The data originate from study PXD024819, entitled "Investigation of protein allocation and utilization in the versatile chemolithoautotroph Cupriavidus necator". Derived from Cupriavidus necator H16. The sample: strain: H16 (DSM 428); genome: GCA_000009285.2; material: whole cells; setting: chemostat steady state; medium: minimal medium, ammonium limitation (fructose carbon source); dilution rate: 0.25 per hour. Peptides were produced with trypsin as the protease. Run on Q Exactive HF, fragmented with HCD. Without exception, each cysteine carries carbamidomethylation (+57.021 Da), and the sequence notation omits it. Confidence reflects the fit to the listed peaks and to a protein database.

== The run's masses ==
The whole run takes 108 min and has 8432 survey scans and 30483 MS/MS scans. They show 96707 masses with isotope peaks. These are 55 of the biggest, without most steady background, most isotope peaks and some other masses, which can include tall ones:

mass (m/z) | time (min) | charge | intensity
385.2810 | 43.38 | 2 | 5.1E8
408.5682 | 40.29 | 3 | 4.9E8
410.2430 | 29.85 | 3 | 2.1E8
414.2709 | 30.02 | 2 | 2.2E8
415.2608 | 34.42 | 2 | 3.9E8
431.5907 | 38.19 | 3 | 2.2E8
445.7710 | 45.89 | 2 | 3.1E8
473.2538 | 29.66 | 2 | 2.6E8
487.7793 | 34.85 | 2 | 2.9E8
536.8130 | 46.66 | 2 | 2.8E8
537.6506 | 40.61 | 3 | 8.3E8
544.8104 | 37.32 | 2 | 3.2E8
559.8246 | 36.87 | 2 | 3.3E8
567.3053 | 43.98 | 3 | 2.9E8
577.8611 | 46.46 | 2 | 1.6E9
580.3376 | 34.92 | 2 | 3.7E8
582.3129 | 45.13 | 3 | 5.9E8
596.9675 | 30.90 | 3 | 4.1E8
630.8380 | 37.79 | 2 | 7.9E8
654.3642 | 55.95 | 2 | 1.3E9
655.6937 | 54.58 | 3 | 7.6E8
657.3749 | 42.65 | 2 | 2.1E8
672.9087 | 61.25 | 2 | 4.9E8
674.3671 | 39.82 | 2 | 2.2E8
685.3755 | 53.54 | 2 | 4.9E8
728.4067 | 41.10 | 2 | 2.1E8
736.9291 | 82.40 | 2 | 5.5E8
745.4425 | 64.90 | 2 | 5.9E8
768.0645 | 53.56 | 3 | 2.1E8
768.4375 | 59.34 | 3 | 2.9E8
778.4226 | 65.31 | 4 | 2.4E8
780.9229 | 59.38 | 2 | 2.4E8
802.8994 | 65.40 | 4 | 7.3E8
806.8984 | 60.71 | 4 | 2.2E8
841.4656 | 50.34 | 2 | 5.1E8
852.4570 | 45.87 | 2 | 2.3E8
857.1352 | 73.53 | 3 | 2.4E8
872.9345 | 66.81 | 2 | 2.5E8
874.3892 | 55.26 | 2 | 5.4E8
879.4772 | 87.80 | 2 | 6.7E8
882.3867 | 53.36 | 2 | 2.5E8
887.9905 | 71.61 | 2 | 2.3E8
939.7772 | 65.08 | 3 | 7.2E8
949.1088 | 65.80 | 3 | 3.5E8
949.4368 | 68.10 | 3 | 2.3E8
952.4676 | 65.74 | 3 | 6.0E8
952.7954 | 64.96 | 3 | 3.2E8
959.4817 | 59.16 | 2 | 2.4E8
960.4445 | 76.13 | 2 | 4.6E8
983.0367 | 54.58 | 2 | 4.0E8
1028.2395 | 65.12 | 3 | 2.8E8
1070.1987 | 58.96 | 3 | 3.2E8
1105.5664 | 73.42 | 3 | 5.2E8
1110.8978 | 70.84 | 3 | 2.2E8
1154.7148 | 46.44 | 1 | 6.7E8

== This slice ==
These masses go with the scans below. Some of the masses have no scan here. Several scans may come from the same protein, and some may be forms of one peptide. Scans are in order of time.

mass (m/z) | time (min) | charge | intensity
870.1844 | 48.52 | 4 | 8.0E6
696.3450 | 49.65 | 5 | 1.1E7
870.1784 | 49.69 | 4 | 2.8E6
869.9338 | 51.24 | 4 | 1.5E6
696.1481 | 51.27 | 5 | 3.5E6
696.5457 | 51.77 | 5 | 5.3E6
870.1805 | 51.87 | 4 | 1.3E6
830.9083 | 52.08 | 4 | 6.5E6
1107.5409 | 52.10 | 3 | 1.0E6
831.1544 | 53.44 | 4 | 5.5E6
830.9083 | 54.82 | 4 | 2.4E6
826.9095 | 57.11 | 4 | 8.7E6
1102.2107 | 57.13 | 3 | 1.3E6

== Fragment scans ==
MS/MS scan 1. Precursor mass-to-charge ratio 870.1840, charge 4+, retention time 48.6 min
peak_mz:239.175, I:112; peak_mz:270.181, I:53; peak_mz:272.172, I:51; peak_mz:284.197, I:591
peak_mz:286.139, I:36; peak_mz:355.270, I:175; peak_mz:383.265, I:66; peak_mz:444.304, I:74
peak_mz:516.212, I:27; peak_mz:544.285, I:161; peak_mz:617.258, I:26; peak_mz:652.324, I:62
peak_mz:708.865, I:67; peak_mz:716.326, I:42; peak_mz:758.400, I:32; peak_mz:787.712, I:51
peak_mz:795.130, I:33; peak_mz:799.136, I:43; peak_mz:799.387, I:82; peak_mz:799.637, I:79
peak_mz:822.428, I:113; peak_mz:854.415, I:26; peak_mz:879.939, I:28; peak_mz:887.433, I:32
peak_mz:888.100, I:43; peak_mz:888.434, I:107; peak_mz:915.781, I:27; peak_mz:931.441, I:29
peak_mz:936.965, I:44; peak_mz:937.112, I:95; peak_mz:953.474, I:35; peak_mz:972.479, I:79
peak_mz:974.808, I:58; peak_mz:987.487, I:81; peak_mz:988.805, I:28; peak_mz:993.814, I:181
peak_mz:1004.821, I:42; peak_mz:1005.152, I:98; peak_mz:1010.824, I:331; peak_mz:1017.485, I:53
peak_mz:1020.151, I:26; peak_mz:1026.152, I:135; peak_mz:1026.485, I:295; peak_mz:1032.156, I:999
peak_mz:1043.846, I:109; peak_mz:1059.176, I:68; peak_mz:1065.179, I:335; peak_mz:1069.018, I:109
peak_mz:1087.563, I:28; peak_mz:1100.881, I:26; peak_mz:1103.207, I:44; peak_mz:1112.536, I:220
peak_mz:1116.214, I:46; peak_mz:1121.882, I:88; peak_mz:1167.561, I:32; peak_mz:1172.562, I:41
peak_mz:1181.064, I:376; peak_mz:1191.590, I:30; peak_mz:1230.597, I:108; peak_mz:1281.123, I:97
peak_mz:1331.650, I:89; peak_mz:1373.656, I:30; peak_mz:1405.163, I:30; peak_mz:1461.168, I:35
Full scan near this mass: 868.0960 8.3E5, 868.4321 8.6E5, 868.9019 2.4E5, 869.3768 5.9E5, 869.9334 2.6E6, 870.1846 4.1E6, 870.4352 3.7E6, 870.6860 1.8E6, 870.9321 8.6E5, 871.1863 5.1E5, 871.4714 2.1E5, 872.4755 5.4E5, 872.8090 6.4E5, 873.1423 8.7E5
Top candidate: LGLVN[Deamidated]GLM[Oxidation]TTVHSYTNDQVLTDVYHEDLRR at M+1 (0.90)
Source protein: Glyceraldehyde-3-phosphate dehydrogenase, chromosomal (cbbGC, P50321)
Fragment annotation:
270.181: internal GLV
284.197: b3
286.139: internal N[Deamidated]GL
355.270: a4
383.265: b4
444.304: y3
544.285: y8++
652.324: y10++
708.865: y11++
758.400: y12++
787.712: y19+++
799.136: y27++++
799.387: y27++++ isotope
799.637: y27++++ 2nd isotope
822.428: y13++
854.415: y21+++
879.939: y14++
888.100: y22+++
888.434: y22+++ isotope
936.965: y15++
937.112: y23+++
974.808: y24+++
987.487: y16++
993.814: y25+++
1032.156: y26+++
1065.179: y27+++
1069.018: y17++
1087.563: y8
1112.536: y18++
1121.882: y29+++
1181.064: y19++
1230.597: y20++
1281.123: y21++
1331.650: y22++
1405.163: y23++

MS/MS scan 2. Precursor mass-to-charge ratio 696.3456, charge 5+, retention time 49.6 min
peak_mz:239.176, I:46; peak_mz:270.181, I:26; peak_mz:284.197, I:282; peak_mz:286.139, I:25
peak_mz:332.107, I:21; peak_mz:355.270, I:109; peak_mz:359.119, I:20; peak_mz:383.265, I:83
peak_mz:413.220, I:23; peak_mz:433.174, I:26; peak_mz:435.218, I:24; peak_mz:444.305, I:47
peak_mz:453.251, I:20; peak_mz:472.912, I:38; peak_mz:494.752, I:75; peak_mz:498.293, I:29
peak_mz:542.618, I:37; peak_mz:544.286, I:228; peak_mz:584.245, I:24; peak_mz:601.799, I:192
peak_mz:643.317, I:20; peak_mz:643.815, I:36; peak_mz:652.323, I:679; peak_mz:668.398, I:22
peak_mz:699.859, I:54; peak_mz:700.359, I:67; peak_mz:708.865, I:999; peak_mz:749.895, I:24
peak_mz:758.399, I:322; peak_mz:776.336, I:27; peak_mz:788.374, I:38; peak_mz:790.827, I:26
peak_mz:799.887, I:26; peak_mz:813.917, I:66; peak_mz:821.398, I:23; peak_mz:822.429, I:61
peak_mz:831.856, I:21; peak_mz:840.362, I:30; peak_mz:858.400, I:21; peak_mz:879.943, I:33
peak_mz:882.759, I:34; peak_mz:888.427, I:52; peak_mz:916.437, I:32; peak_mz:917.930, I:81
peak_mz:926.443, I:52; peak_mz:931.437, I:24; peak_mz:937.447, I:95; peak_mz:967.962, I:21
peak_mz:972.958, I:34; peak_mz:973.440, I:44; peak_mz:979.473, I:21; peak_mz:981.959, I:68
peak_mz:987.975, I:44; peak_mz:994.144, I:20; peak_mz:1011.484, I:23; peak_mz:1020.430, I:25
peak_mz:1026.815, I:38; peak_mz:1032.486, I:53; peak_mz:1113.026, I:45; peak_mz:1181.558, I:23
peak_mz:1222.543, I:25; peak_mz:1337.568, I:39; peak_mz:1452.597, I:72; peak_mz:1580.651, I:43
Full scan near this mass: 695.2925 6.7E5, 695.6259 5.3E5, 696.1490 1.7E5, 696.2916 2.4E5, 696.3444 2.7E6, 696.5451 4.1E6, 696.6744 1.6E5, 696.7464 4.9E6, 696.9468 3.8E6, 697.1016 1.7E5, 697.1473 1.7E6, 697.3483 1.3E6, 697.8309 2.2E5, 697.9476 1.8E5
Top candidate: LGLVN[Deamidated]GLM[Oxidation]TTVHSYTN[Deamidated]DQVLTDVYHEDLRR (0.98)
Source protein: Glyceraldehyde-3-phosphate dehydrogenase, chromosomal (cbbGC, P50321)
Fragment annotation:
270.181: internal GLV
284.197: b3
286.139: internal N[Deamidated]GL
332.107: internal TN[Deamidated]D
355.270: a4
359.119: internal N[Deamidated]DQ
383.265: b4
413.220: y6++
433.174: internal N[Deamidated]GLM[Oxidation]
435.218: y10+++
444.305: y3
472.912: y11+++
494.752: y7++
498.293: b5
544.286: y8++
601.799: y9++
643.317: y10-H2O++
643.815: y10-NH3++
652.323: y10++
668.398: b7
699.859: y11-H2O++
700.359: y11-NH3++
708.865: y11++
758.399: y12++
813.917: y13-NH3++
822.429: y13++
879.943: y14++
888.427: y22+++
917.930: b17++
937.447: y15++
972.958: b18-H2O++
973.440: b18-NH3++
979.473: y16-NH3++
981.959: b18++
987.975: y16++
994.144: y25+++
1032.486: y26+++
1113.026: y18++
1181.558: y19++

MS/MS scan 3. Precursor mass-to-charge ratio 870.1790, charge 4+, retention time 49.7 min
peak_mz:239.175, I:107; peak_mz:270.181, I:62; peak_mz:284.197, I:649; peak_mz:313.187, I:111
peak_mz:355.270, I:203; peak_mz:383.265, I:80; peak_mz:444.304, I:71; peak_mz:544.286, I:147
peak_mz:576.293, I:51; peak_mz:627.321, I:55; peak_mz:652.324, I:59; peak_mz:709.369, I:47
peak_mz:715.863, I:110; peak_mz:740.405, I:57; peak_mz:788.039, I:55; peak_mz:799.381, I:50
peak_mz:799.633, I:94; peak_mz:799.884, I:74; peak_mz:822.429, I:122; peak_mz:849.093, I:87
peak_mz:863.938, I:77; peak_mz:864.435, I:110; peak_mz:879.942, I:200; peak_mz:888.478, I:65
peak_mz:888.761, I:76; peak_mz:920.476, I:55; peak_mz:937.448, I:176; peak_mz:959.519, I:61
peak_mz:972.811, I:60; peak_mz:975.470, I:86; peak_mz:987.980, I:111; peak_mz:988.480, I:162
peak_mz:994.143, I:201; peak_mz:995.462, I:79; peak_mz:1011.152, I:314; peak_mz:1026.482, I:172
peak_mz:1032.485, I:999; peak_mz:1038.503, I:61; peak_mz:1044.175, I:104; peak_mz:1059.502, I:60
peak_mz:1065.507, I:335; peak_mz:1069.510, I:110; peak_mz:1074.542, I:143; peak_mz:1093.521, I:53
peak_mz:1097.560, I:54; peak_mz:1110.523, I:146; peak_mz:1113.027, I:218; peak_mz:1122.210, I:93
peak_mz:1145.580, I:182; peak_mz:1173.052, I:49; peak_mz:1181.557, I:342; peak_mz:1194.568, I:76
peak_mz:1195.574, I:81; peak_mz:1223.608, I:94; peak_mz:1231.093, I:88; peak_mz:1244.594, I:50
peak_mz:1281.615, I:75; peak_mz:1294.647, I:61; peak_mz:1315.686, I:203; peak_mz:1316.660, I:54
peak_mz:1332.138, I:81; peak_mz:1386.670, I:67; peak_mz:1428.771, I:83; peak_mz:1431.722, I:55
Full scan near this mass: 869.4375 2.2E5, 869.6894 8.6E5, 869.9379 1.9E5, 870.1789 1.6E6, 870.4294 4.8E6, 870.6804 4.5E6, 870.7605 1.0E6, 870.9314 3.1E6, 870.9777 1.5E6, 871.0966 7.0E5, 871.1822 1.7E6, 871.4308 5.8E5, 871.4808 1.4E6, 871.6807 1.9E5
The same neutral mass as scan 2, at another charge and at about the same time. The peaks in common include that scan's y13++, y14++, y15++, y16++, y18++, y19++, y25+++ and y26+++.
Top candidate: LGLVN[Deamidated]GLM[Oxidation]TTVHSYTN[Deamidated]DQVLTDVYHEDLRR (0.95)
Source protein: Glyceraldehyde-3-phosphate dehydrogenase, chromosomal (cbbGC, P50321)
Fragment annotation:
270.181: internal GLV
284.197: b3
355.270: a4
383.265: b4
444.304: y3
544.286: y8++
652.324: y10++
788.039: y19+++
799.381: y27++++
799.633: y27++++ isotope
799.884: y27++++ 2nd isotope
822.429: y13++
879.942: y14++
937.448: y15++
987.980: y16++
988.480: y16++ isotope
994.143: y25+++
1032.485: y26+++
1065.507: y27+++
1069.510: y17++
1113.027: y18++
1122.210: y29+++
1173.052: y19-NH3++
1181.557: y19++
1231.093: y20++
1281.615: y21++
1332.138: y22++
1386.670: b25-H2O++

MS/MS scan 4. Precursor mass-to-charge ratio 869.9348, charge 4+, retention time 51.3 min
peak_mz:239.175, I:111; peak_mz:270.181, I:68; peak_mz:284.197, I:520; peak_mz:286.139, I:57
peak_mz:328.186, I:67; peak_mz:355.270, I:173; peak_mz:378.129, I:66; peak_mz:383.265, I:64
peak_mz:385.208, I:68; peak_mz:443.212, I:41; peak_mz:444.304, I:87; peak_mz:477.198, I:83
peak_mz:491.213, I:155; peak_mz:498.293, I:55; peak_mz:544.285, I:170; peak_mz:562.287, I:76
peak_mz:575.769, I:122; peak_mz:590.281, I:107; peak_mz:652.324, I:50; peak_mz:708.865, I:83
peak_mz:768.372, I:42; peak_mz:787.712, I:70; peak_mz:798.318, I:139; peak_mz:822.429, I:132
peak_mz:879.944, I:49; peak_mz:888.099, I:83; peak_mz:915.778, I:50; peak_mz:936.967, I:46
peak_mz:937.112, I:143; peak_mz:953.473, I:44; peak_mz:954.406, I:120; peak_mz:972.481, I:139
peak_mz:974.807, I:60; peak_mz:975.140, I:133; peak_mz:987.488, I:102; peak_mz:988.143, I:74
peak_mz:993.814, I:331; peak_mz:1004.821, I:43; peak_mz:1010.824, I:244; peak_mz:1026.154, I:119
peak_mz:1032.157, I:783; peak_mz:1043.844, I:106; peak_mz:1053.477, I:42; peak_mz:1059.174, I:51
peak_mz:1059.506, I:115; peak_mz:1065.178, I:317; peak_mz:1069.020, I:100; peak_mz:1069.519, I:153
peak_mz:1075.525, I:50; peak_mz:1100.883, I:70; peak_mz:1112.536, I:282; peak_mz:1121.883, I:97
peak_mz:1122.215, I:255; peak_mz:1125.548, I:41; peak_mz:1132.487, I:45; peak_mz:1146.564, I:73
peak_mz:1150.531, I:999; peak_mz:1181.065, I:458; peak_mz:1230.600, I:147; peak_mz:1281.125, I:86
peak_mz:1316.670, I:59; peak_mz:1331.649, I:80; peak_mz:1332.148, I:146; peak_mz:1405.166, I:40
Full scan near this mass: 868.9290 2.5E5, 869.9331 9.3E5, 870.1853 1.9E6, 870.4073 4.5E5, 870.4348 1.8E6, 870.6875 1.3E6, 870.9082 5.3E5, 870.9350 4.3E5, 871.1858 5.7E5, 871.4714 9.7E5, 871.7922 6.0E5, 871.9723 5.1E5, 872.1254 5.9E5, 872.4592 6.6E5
Relative to scan 3, this peptide measures about 0.98 Da lighter. Shared peaks include scan 3's b3, b4, y3, y8++, y10++, y13++ and y14++. Shifted by that mass, divided by the ion's charge: that scan's y15++ to 936.967, y16++ to 987.488, y17++ to 1069.020, y18++ to 1112.536, y19++ to 1181.065.
Top candidate: LGLVN[Deamidated]GLM[Oxidation]TTVHSYTNDQVLTDVYHEDLRR (0.95)
Source protein: Glyceraldehyde-3-phosphate dehydrogenase, chromosomal (cbbGC, P50321)
Fragment annotation:
270.181: internal GLV
284.197: b3
286.139: internal N[Deamidated]GL
328.186: internal LVN[Deamidated]
355.270: a4
383.265: b4
385.208: internal GLVN[Deamidated]
444.304: y3
498.293: b5
544.285: y8++
652.324: y10++
708.865: y11++
787.712: y19+++
822.429: y13++
879.944: y14++
888.099: y22+++
936.967: y15++
937.112: y23+++
974.807: y24+++
975.140: y24+++ isotope
987.488: y16++
993.814: y25+++
1032.157: y26+++
1065.178: y27+++
1069.020: y17++
1069.519: y17++ isotope
1112.536: y18++
1121.883: y29+++
1122.215: y29+++ isotope
1181.065: y19++
1230.600: y20++
1281.125: y21++
1331.649: y22++
1332.148: y22++ isotope
1405.166: y23++

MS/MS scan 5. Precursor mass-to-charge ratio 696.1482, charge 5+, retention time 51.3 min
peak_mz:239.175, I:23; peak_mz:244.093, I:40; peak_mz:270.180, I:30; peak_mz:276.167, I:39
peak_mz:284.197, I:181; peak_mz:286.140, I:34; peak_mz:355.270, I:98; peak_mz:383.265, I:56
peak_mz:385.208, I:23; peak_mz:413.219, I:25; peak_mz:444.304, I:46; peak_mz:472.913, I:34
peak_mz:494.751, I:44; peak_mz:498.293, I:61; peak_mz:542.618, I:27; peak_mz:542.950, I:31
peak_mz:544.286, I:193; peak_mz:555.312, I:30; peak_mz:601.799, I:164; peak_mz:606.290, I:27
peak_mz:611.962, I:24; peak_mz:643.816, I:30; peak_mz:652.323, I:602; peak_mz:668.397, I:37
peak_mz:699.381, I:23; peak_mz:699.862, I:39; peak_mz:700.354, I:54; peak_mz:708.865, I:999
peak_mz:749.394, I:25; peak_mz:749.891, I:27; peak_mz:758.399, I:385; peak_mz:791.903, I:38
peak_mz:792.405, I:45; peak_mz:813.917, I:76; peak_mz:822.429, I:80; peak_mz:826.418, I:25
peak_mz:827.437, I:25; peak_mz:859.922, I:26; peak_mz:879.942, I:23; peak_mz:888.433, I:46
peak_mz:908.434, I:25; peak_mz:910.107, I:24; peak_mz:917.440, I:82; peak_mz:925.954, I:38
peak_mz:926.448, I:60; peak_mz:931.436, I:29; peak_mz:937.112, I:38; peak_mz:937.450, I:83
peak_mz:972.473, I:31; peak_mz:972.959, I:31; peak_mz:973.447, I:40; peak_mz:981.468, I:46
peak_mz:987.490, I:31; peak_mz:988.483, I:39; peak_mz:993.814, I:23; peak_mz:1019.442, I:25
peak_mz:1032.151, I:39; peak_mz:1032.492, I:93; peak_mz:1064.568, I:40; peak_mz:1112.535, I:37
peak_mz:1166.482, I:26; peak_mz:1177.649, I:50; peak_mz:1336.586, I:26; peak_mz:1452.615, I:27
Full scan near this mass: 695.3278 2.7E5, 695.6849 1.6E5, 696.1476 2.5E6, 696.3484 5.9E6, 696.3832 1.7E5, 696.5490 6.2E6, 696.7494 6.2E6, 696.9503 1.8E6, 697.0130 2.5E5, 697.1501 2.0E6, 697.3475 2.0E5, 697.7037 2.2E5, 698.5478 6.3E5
Same neutral mass as scan 4, at another charge and at about the same time. Recurring here: scan 4's y11++, y13++, y14++, y16++, y18++, y23+++, y25+++ and y26+++.
Top candidate: LGLVN[Deamidated]GLM[Oxidation]TTVHSYTNDQVLTDVYHEDLRR (0.98)
Source protein: Glyceraldehyde-3-phosphate dehydrogenase, chromosomal (cbbGC, P50321)
Fragment annotation:
244.093: internal DQ
270.180: internal GLV
284.197: b3
286.140: internal N[Deamidated]GL
355.270: a4
383.265: b4
385.208: internal GLVN[Deamidated]
413.219: y6++
444.304: y3
472.913: y11+++
494.751: y7++
498.293: b5
544.286: y8++
555.312: b6
601.799: y9++
643.816: y10-NH3++
652.323: y10++
668.397: b7
699.862: y11-H2O++
700.354: y11-NH3++
708.865: y11++
749.394: y12-H2O++
749.891: y12-NH3++
758.399: y12++
813.917: y13-NH3++
822.429: y13++
859.922: b16++
879.942: y14++
908.434: b17-H2O++
917.440: b17++
937.112: y23+++
937.450: y23+++ isotope
972.959: b18-NH3++
981.468: b18++
987.490: y16++
993.814: y25+++
1032.151: y26+++
1032.492: y26+++ isotope
1112.535: y18++

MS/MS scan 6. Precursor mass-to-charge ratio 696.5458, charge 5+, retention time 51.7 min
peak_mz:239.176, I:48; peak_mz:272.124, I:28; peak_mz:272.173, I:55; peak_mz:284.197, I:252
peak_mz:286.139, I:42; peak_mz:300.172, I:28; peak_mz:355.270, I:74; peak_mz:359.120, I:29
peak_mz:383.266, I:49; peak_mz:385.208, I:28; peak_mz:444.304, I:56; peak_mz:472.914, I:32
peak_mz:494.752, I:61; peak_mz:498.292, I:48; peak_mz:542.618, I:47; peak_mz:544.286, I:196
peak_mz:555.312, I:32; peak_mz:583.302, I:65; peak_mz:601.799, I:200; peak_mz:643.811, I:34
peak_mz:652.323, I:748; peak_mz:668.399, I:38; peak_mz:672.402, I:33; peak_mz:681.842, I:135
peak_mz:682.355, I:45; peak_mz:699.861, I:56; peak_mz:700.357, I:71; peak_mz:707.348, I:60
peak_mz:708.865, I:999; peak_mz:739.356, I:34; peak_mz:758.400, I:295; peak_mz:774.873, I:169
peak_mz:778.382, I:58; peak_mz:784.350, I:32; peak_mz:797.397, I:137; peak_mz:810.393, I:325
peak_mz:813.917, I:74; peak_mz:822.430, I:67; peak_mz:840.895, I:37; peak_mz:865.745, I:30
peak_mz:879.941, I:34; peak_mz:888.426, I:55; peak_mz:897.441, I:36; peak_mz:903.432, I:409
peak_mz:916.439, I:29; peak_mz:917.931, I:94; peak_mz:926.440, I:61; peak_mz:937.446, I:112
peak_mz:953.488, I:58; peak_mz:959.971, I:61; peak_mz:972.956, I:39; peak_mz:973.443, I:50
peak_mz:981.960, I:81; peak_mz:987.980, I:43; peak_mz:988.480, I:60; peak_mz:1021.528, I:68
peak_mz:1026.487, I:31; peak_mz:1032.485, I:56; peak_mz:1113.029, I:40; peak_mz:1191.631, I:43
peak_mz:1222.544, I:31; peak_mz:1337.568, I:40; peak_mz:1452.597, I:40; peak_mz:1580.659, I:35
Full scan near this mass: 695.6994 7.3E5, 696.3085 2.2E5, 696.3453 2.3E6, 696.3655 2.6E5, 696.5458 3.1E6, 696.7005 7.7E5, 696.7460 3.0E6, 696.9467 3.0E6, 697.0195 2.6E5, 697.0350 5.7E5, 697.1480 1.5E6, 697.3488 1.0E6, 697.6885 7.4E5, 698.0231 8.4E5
Top candidate: LGLVN[Deamidated]GLM[Oxidation]TTVHSYTNDQVLTDVYHEDLRR at M+2 (0.75); or LGLVNGLM[Oxidation]TTVHSYTN[Deamidated]DQVLTDVYHEDLRR at M+2 (0.15)
Source protein: Glyceraldehyde-3-phosphate dehydrogenase, chromosomal (cbbGC, P50321)
Fragment annotation under the best match:
272.124: internal VN[Deamidated]G
284.197: b3
286.139: internal N[Deamidated]GL
355.270: a4
383.266: b4
385.208: internal GLVN[Deamidated]
444.304: y3
472.914: y11+++
494.752: y7++
498.292: b5
544.286: y8++
555.312: b6
601.799: y9++
643.811: y10-NH3++
652.323: y10++
668.399: b7
699.861: y11-H2O++
700.357: y11-NH3++
708.865: y11++
758.400: y12++
813.917: y13-NH3++
822.430: y13++
879.941: y14++
972.956: b18-NH3++

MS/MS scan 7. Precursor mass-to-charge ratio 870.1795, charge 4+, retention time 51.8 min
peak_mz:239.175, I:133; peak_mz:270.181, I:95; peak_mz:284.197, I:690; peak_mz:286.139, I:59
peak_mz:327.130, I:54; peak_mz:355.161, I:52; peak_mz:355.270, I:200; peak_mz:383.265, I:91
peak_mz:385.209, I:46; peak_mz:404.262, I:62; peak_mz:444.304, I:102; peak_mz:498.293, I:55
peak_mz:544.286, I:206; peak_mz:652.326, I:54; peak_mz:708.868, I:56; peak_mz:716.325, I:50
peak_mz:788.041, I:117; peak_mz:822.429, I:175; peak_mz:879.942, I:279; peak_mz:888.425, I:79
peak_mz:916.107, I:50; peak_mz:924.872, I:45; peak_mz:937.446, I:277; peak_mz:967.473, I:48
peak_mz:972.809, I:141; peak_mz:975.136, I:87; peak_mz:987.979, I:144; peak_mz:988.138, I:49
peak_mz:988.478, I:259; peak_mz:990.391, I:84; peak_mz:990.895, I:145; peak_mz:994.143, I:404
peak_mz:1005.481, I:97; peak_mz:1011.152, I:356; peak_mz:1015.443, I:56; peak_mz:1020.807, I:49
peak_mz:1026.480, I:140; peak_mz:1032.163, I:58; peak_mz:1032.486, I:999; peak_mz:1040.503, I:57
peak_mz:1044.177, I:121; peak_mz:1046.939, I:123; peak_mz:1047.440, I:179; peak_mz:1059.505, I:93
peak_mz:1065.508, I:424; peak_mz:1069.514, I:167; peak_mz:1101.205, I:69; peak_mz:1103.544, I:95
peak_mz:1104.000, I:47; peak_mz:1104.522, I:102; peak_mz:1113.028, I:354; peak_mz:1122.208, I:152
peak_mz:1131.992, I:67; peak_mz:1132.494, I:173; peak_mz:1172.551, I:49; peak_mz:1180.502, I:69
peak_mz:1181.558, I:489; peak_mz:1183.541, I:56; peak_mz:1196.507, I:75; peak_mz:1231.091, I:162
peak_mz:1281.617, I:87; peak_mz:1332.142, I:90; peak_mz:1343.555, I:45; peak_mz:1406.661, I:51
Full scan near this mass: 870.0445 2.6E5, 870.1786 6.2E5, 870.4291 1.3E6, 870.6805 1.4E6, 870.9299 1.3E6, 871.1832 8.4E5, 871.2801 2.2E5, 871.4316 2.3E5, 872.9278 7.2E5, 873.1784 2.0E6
The same precursor as scan 3, but 2 min later. The peaks in common include that scan's y19+++, y20++, y21++, y22++, y25+++, y26+++, y27+++ and y29+++.
Top candidate: LGLVN[Deamidated]GLM[Oxidation]TTVHSYTN[Deamidated]DQVLTDVYHEDLRR (0.98)
Source protein: Glyceraldehyde-3-phosphate dehydrogenase, chromosomal (cbbGC, P50321)
Fragment annotation:
270.181: internal GLV
284.197: b3
286.139: internal N[Deamidated]GL
355.270: a4
383.265: b4
385.209: internal GLVN[Deamidated]
444.304: y3
498.293: b5
544.286: y8++
652.326: y10++
708.868: y11++
788.041: y19+++
822.429: y13++
879.942: y14++
888.425: y22+++
975.136: y24+++
987.979: y16++
988.478: y16++ isotope
994.143: y25+++
1032.486: y26+++
1065.508: y27+++
1069.514: y17++
1104.522: y18-NH3++
1113.028: y18++
1122.208: y29+++
1172.551: y19-H2O++
1181.558: y19++
1231.091: y20++
1281.617: y21++
1332.142: y22++

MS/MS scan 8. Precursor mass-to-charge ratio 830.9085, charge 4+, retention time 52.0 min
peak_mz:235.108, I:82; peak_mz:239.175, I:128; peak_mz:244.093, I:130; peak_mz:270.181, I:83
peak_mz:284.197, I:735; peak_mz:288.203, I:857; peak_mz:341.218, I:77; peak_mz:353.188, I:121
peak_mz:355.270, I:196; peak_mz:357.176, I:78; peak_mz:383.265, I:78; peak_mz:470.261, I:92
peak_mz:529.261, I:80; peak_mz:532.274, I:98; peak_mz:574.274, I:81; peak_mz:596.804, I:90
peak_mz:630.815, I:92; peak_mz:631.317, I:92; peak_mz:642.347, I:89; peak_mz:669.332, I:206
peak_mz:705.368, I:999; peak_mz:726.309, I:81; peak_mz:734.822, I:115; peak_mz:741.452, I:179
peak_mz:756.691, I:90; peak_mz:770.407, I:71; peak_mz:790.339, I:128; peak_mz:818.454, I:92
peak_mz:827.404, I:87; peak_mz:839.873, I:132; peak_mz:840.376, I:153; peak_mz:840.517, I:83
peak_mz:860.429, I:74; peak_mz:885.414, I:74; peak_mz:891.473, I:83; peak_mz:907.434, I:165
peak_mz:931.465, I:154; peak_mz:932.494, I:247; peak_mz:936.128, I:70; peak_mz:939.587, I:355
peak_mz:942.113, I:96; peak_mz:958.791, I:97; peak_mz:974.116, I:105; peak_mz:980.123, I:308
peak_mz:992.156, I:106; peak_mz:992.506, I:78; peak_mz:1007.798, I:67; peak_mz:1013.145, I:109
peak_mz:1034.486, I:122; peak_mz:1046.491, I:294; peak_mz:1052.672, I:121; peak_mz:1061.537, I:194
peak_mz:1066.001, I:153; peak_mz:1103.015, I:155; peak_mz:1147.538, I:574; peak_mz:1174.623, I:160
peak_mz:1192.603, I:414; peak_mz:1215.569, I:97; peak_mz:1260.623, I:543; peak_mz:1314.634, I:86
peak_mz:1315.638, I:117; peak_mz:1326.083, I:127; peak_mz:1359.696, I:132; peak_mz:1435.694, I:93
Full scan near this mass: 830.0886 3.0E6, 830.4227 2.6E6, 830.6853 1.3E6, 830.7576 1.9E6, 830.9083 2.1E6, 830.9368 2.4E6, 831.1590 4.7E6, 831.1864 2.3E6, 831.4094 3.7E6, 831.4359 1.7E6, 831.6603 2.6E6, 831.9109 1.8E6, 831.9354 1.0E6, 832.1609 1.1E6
Compared with scan 5, the neutral mass is about 156.10 Da lighter. Recurring here: scan 5's b3 and b4. Moved by the same mass, divided by the ion's charge: that scan's y3 to 288.203 (y2 here), y10++ to 574.274 (y9++ here), y11++ to 630.815 (y10++ here), y18++ to 1034.486 (y17++ here), y26+++ to 980.123 (y25+++ here).
Top candidate: LGLVN[Deamidated]GLM[Oxidation]TTVHSYTNDQVLTDVYHEDLR (0.90)
Source protein: Glyceraldehyde-3-phosphate dehydrogenase, chromosomal (cbbGC, P50321)
Fragment annotation:
244.093: internal DQ
270.181: internal GLV
284.197: b3
288.203: y2
341.218: internal QVL
355.270: a4
383.265: b4
532.274: y4
574.274: y9++
630.815: y10++
631.317: y10++ isotope
669.332: y5
931.465: y7
980.123: y25+++
1013.145: y26+++
1034.486: y17++
1046.491: y8
1103.015: y18++
1147.538: y9
1260.623: y10
1359.696: y11

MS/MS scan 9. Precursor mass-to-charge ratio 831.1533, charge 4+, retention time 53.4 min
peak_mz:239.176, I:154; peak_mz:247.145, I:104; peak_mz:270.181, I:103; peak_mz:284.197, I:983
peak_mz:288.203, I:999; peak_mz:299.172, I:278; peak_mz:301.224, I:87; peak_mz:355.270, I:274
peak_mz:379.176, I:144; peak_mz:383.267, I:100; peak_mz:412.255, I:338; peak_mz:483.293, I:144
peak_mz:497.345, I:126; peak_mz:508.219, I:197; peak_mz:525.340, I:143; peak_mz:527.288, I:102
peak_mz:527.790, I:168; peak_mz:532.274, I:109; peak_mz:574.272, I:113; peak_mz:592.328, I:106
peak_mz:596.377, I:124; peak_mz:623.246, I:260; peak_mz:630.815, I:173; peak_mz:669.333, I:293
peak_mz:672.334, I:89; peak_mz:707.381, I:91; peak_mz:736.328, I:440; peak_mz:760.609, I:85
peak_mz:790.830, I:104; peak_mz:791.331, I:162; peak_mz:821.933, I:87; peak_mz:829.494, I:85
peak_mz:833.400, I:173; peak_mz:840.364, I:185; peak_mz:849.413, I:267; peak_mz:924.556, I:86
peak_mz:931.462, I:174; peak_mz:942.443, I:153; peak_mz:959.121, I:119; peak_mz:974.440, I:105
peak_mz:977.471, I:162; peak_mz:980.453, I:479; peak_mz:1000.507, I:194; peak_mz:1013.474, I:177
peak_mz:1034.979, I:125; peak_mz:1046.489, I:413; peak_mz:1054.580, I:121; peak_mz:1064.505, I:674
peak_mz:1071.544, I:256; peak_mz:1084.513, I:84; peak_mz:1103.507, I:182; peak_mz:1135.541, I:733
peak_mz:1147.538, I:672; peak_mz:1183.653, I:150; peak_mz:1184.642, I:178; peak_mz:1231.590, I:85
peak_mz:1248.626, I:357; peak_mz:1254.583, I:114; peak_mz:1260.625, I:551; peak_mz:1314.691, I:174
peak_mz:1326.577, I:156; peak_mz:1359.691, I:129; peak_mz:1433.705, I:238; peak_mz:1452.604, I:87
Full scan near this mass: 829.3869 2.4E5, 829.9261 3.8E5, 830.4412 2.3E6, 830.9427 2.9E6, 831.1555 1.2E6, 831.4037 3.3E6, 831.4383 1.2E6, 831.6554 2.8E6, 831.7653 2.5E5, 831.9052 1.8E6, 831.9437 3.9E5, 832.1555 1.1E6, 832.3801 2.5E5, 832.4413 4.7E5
Against scan 8, this peptide measures about 0.98 Da heavier. Shared peaks include scan 8's y5, y7, y8, y9, y9++, y10, y10++ and y11. Moved by the same mass, divided by the ion's charge: that scan's y17++ to 1034.979, y18++ to 1103.507, y25+++ to 980.453, y26+++ to 1013.474.
Top candidate: LGLVN[Deamidated]GLM[Oxidation]TTVHSYTN[Deamidated]DQVLTDVYHEDLR (0.65)
Source protein: Glyceraldehyde-3-phosphate dehydrogenase, chromosomal (cbbGC, P50321), if the peptide is right
Fragment annotation:
270.181: internal GLV
284.197: b3
288.203: y2
355.270: a4
383.267: b4
532.274: y4
574.272: y9++
630.815: y10++
669.333: y5
931.462: y7
980.453: y25+++
1000.507: b10-NH3
1013.474: y26+++
1034.979: y17++
1046.489: y8
1103.507: y18++
1147.538: y9
1260.625: y10
1359.691: y11

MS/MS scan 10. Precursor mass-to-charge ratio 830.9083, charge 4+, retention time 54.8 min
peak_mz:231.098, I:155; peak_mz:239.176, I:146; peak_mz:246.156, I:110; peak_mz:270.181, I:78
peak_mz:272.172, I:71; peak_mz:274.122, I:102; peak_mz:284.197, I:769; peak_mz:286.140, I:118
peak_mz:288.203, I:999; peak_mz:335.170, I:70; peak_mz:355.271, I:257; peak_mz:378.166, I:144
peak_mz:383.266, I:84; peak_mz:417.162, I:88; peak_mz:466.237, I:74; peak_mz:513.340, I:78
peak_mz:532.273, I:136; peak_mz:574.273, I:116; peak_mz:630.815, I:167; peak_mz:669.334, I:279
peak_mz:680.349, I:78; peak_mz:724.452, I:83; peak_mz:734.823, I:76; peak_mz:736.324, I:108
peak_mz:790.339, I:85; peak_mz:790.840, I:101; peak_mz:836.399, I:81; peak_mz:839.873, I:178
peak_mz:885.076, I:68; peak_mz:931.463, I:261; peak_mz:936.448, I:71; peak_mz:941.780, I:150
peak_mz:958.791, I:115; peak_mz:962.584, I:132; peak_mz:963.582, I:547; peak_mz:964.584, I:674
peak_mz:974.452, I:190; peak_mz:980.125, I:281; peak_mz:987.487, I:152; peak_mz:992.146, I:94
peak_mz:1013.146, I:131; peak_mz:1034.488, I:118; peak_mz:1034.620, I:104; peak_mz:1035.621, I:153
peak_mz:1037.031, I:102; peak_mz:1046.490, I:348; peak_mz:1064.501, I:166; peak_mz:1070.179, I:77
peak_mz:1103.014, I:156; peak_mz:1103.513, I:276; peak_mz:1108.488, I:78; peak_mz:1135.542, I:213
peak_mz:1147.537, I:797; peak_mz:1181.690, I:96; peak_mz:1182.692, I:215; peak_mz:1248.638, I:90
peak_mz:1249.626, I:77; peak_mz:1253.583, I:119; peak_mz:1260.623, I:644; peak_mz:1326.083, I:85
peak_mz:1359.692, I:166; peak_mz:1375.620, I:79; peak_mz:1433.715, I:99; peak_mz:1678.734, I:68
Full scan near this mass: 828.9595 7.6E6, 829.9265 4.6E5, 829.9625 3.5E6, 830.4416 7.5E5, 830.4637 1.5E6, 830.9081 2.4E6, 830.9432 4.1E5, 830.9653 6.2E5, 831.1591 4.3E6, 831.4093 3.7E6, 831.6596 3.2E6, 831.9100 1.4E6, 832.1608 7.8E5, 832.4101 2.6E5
Same precursor as scan 8, but 3 min later. The peaks in common include that scan's y9++, y10, y10++, y11, y17++, y18++, y25+++ and y26+++.
Top candidate: LGLVN[Deamidated]GLM[Oxidation]TTVHSYTNDQVLTDVYHEDLR (0.90)
Source protein: Glyceraldehyde-3-phosphate dehydrogenase, chromosomal (cbbGC, P50321)
Fragment annotation:
270.181: internal GLV
284.197: b3
286.140: internal N[Deamidated]GL
288.203: y2
335.170: y5++
355.271: a4
378.166: internal DVY
383.266: b4
466.237: y7++
532.273: y4
574.273: y9++
630.815: y10++
669.334: y5
680.349: y11++
885.076: y22+++
931.463: y7
941.780: y24+++
980.125: y25+++
1013.146: y26+++
1034.488: y17++
1046.490: y8
1103.014: y18++
1103.513: y18++ isotope
1147.537: y9
1260.623: y10
1359.692: y11

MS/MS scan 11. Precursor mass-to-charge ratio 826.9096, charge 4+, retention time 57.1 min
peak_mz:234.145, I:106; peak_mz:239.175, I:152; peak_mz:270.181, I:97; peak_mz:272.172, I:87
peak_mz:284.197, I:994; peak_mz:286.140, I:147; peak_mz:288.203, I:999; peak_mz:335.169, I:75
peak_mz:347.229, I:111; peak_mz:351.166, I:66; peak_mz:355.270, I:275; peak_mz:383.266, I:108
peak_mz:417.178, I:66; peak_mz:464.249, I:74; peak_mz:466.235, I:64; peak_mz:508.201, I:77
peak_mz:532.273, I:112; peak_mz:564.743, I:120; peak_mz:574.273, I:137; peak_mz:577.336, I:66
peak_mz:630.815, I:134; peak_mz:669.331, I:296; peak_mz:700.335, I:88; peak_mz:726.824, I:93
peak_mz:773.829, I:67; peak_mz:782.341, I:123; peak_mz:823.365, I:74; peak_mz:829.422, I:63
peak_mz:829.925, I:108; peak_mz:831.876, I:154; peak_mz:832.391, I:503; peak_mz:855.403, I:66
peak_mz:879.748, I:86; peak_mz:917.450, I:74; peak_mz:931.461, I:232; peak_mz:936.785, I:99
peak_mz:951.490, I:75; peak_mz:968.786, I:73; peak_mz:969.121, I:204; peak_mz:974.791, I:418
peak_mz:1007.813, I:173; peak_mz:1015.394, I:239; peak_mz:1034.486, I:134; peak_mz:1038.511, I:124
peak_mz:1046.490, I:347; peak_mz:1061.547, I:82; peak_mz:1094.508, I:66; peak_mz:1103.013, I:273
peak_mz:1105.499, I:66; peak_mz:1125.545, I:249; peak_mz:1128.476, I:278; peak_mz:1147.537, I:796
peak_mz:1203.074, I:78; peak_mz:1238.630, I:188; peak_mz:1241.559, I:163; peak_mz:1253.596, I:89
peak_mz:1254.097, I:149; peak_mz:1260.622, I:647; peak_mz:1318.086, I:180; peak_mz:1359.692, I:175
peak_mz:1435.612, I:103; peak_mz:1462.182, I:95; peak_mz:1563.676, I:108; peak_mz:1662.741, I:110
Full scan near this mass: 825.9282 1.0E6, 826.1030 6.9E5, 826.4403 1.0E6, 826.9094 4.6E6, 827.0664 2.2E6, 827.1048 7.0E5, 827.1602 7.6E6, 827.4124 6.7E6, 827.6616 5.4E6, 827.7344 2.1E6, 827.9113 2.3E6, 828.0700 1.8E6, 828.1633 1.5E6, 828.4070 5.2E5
Compared with scan 10, this peptide measures about 15.99 Da lighter. Recurring here: that scan's y8, y9, y9++, y10, y10++, y11, y17++ and y18++. Moved by the same mass, divided by the ion's charge: scan 10's y22+++ to 879.748, y25+++ to 974.791, y26+++ to 1007.813.
Top candidate: LGLVN[Deamidated]GLMTTVHSYTNDQVLTDVYHEDLR (0.90)
Source protein: Glyceraldehyde-3-phosphate dehydrogenase, chromosomal (cbbGC, P50321)
Fragment annotation:
270.181: internal GLV
284.197: b3
286.140: internal N[Deamidated]GL
288.203: y2
335.169: y5++
355.270: a4
383.266: b4
417.178: internal N[Deamidated]GLM
466.235: y7++
532.273: y4
574.273: y9++
630.815: y10++
669.331: y5
832.391: y6
879.748: y22+++
917.450: y23+++
931.461: y7
974.791: y25+++
1007.813: y26+++
1034.486: y17++
1046.490: y8
1094.508: y18-NH3++
1103.013: y18++
1147.537: y9
1203.074: y20++
1253.596: y21++
1254.097: y21++ isotope
1260.622: y10
1359.692: y11

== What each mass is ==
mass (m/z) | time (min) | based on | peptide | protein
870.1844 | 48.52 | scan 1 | LGLVN[Deamidated]GLM[Oxidation]TTVHSYTNDQVLTDVYHEDLRR at M+1 | cbbGC
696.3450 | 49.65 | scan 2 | LGLVN[Deamidated]GLM[Oxidation]TTVHSYTN[Deamidated]DQVLTDVYHEDLRR | cbbGC
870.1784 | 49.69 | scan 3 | LGLVN[Deamidated]GLM[Oxidation]TTVHSYTN[Deamidated]DQVLTDVYHEDLRR | cbbGC
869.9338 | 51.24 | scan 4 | LGLVN[Deamidated]GLM[Oxidation]TTVHSYTNDQVLTDVYHEDLRR | cbbGC
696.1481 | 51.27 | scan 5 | LGLVN[Deamidated]GLM[Oxidation]TTVHSYTNDQVLTDVYHEDLRR | cbbGC
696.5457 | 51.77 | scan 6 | LGLVN[Deamidated]GLM[Oxidation]TTVHSYTNDQVLTDVYHEDLRR at M+2 (uncertain) | cbbGC
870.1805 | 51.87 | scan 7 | LGLVN[Deamidated]GLM[Oxidation]TTVHSYTN[Deamidated]DQVLTDVYHEDLRR | cbbGC
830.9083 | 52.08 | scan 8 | LGLVN[Deamidated]GLM[Oxidation]TTVHSYTNDQVLTDVYHEDLR | cbbGC
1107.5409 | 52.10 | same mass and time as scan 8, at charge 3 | LGLVN[Deamidated]GLM[Oxidation]TTVHSYTNDQVLTDVYHEDLR | cbbGC
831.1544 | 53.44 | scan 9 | LGLVN[Deamidated]GLM[Oxidation]TTVHSYTN[Deamidated]DQVLTDVYHEDLR (uncertain) | cbbGC, if the peptide is right
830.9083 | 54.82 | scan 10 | LGLVN[Deamidated]GLM[Oxidation]TTVHSYTNDQVLTDVYHEDLR | cbbGC
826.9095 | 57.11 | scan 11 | LGLVN[Deamidated]GLMTTVHSYTNDQVLTDVYHEDLR | cbbGC
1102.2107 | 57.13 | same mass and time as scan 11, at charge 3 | LGLVN[Deamidated]GLMTTVHSYTNDQVLTDVYHEDLR | cbbGC

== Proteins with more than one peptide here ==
- Scans 1, 2, 3, 4, 5, 6, 7, 8, 10 and 11: 2 peptides of Glyceraldehyde-3-phosphate dehydrogenase, chromosomal (cbbGC, P50321). These scans cover residues 171-200 of its 336 residues. Scan 9 may belong here too.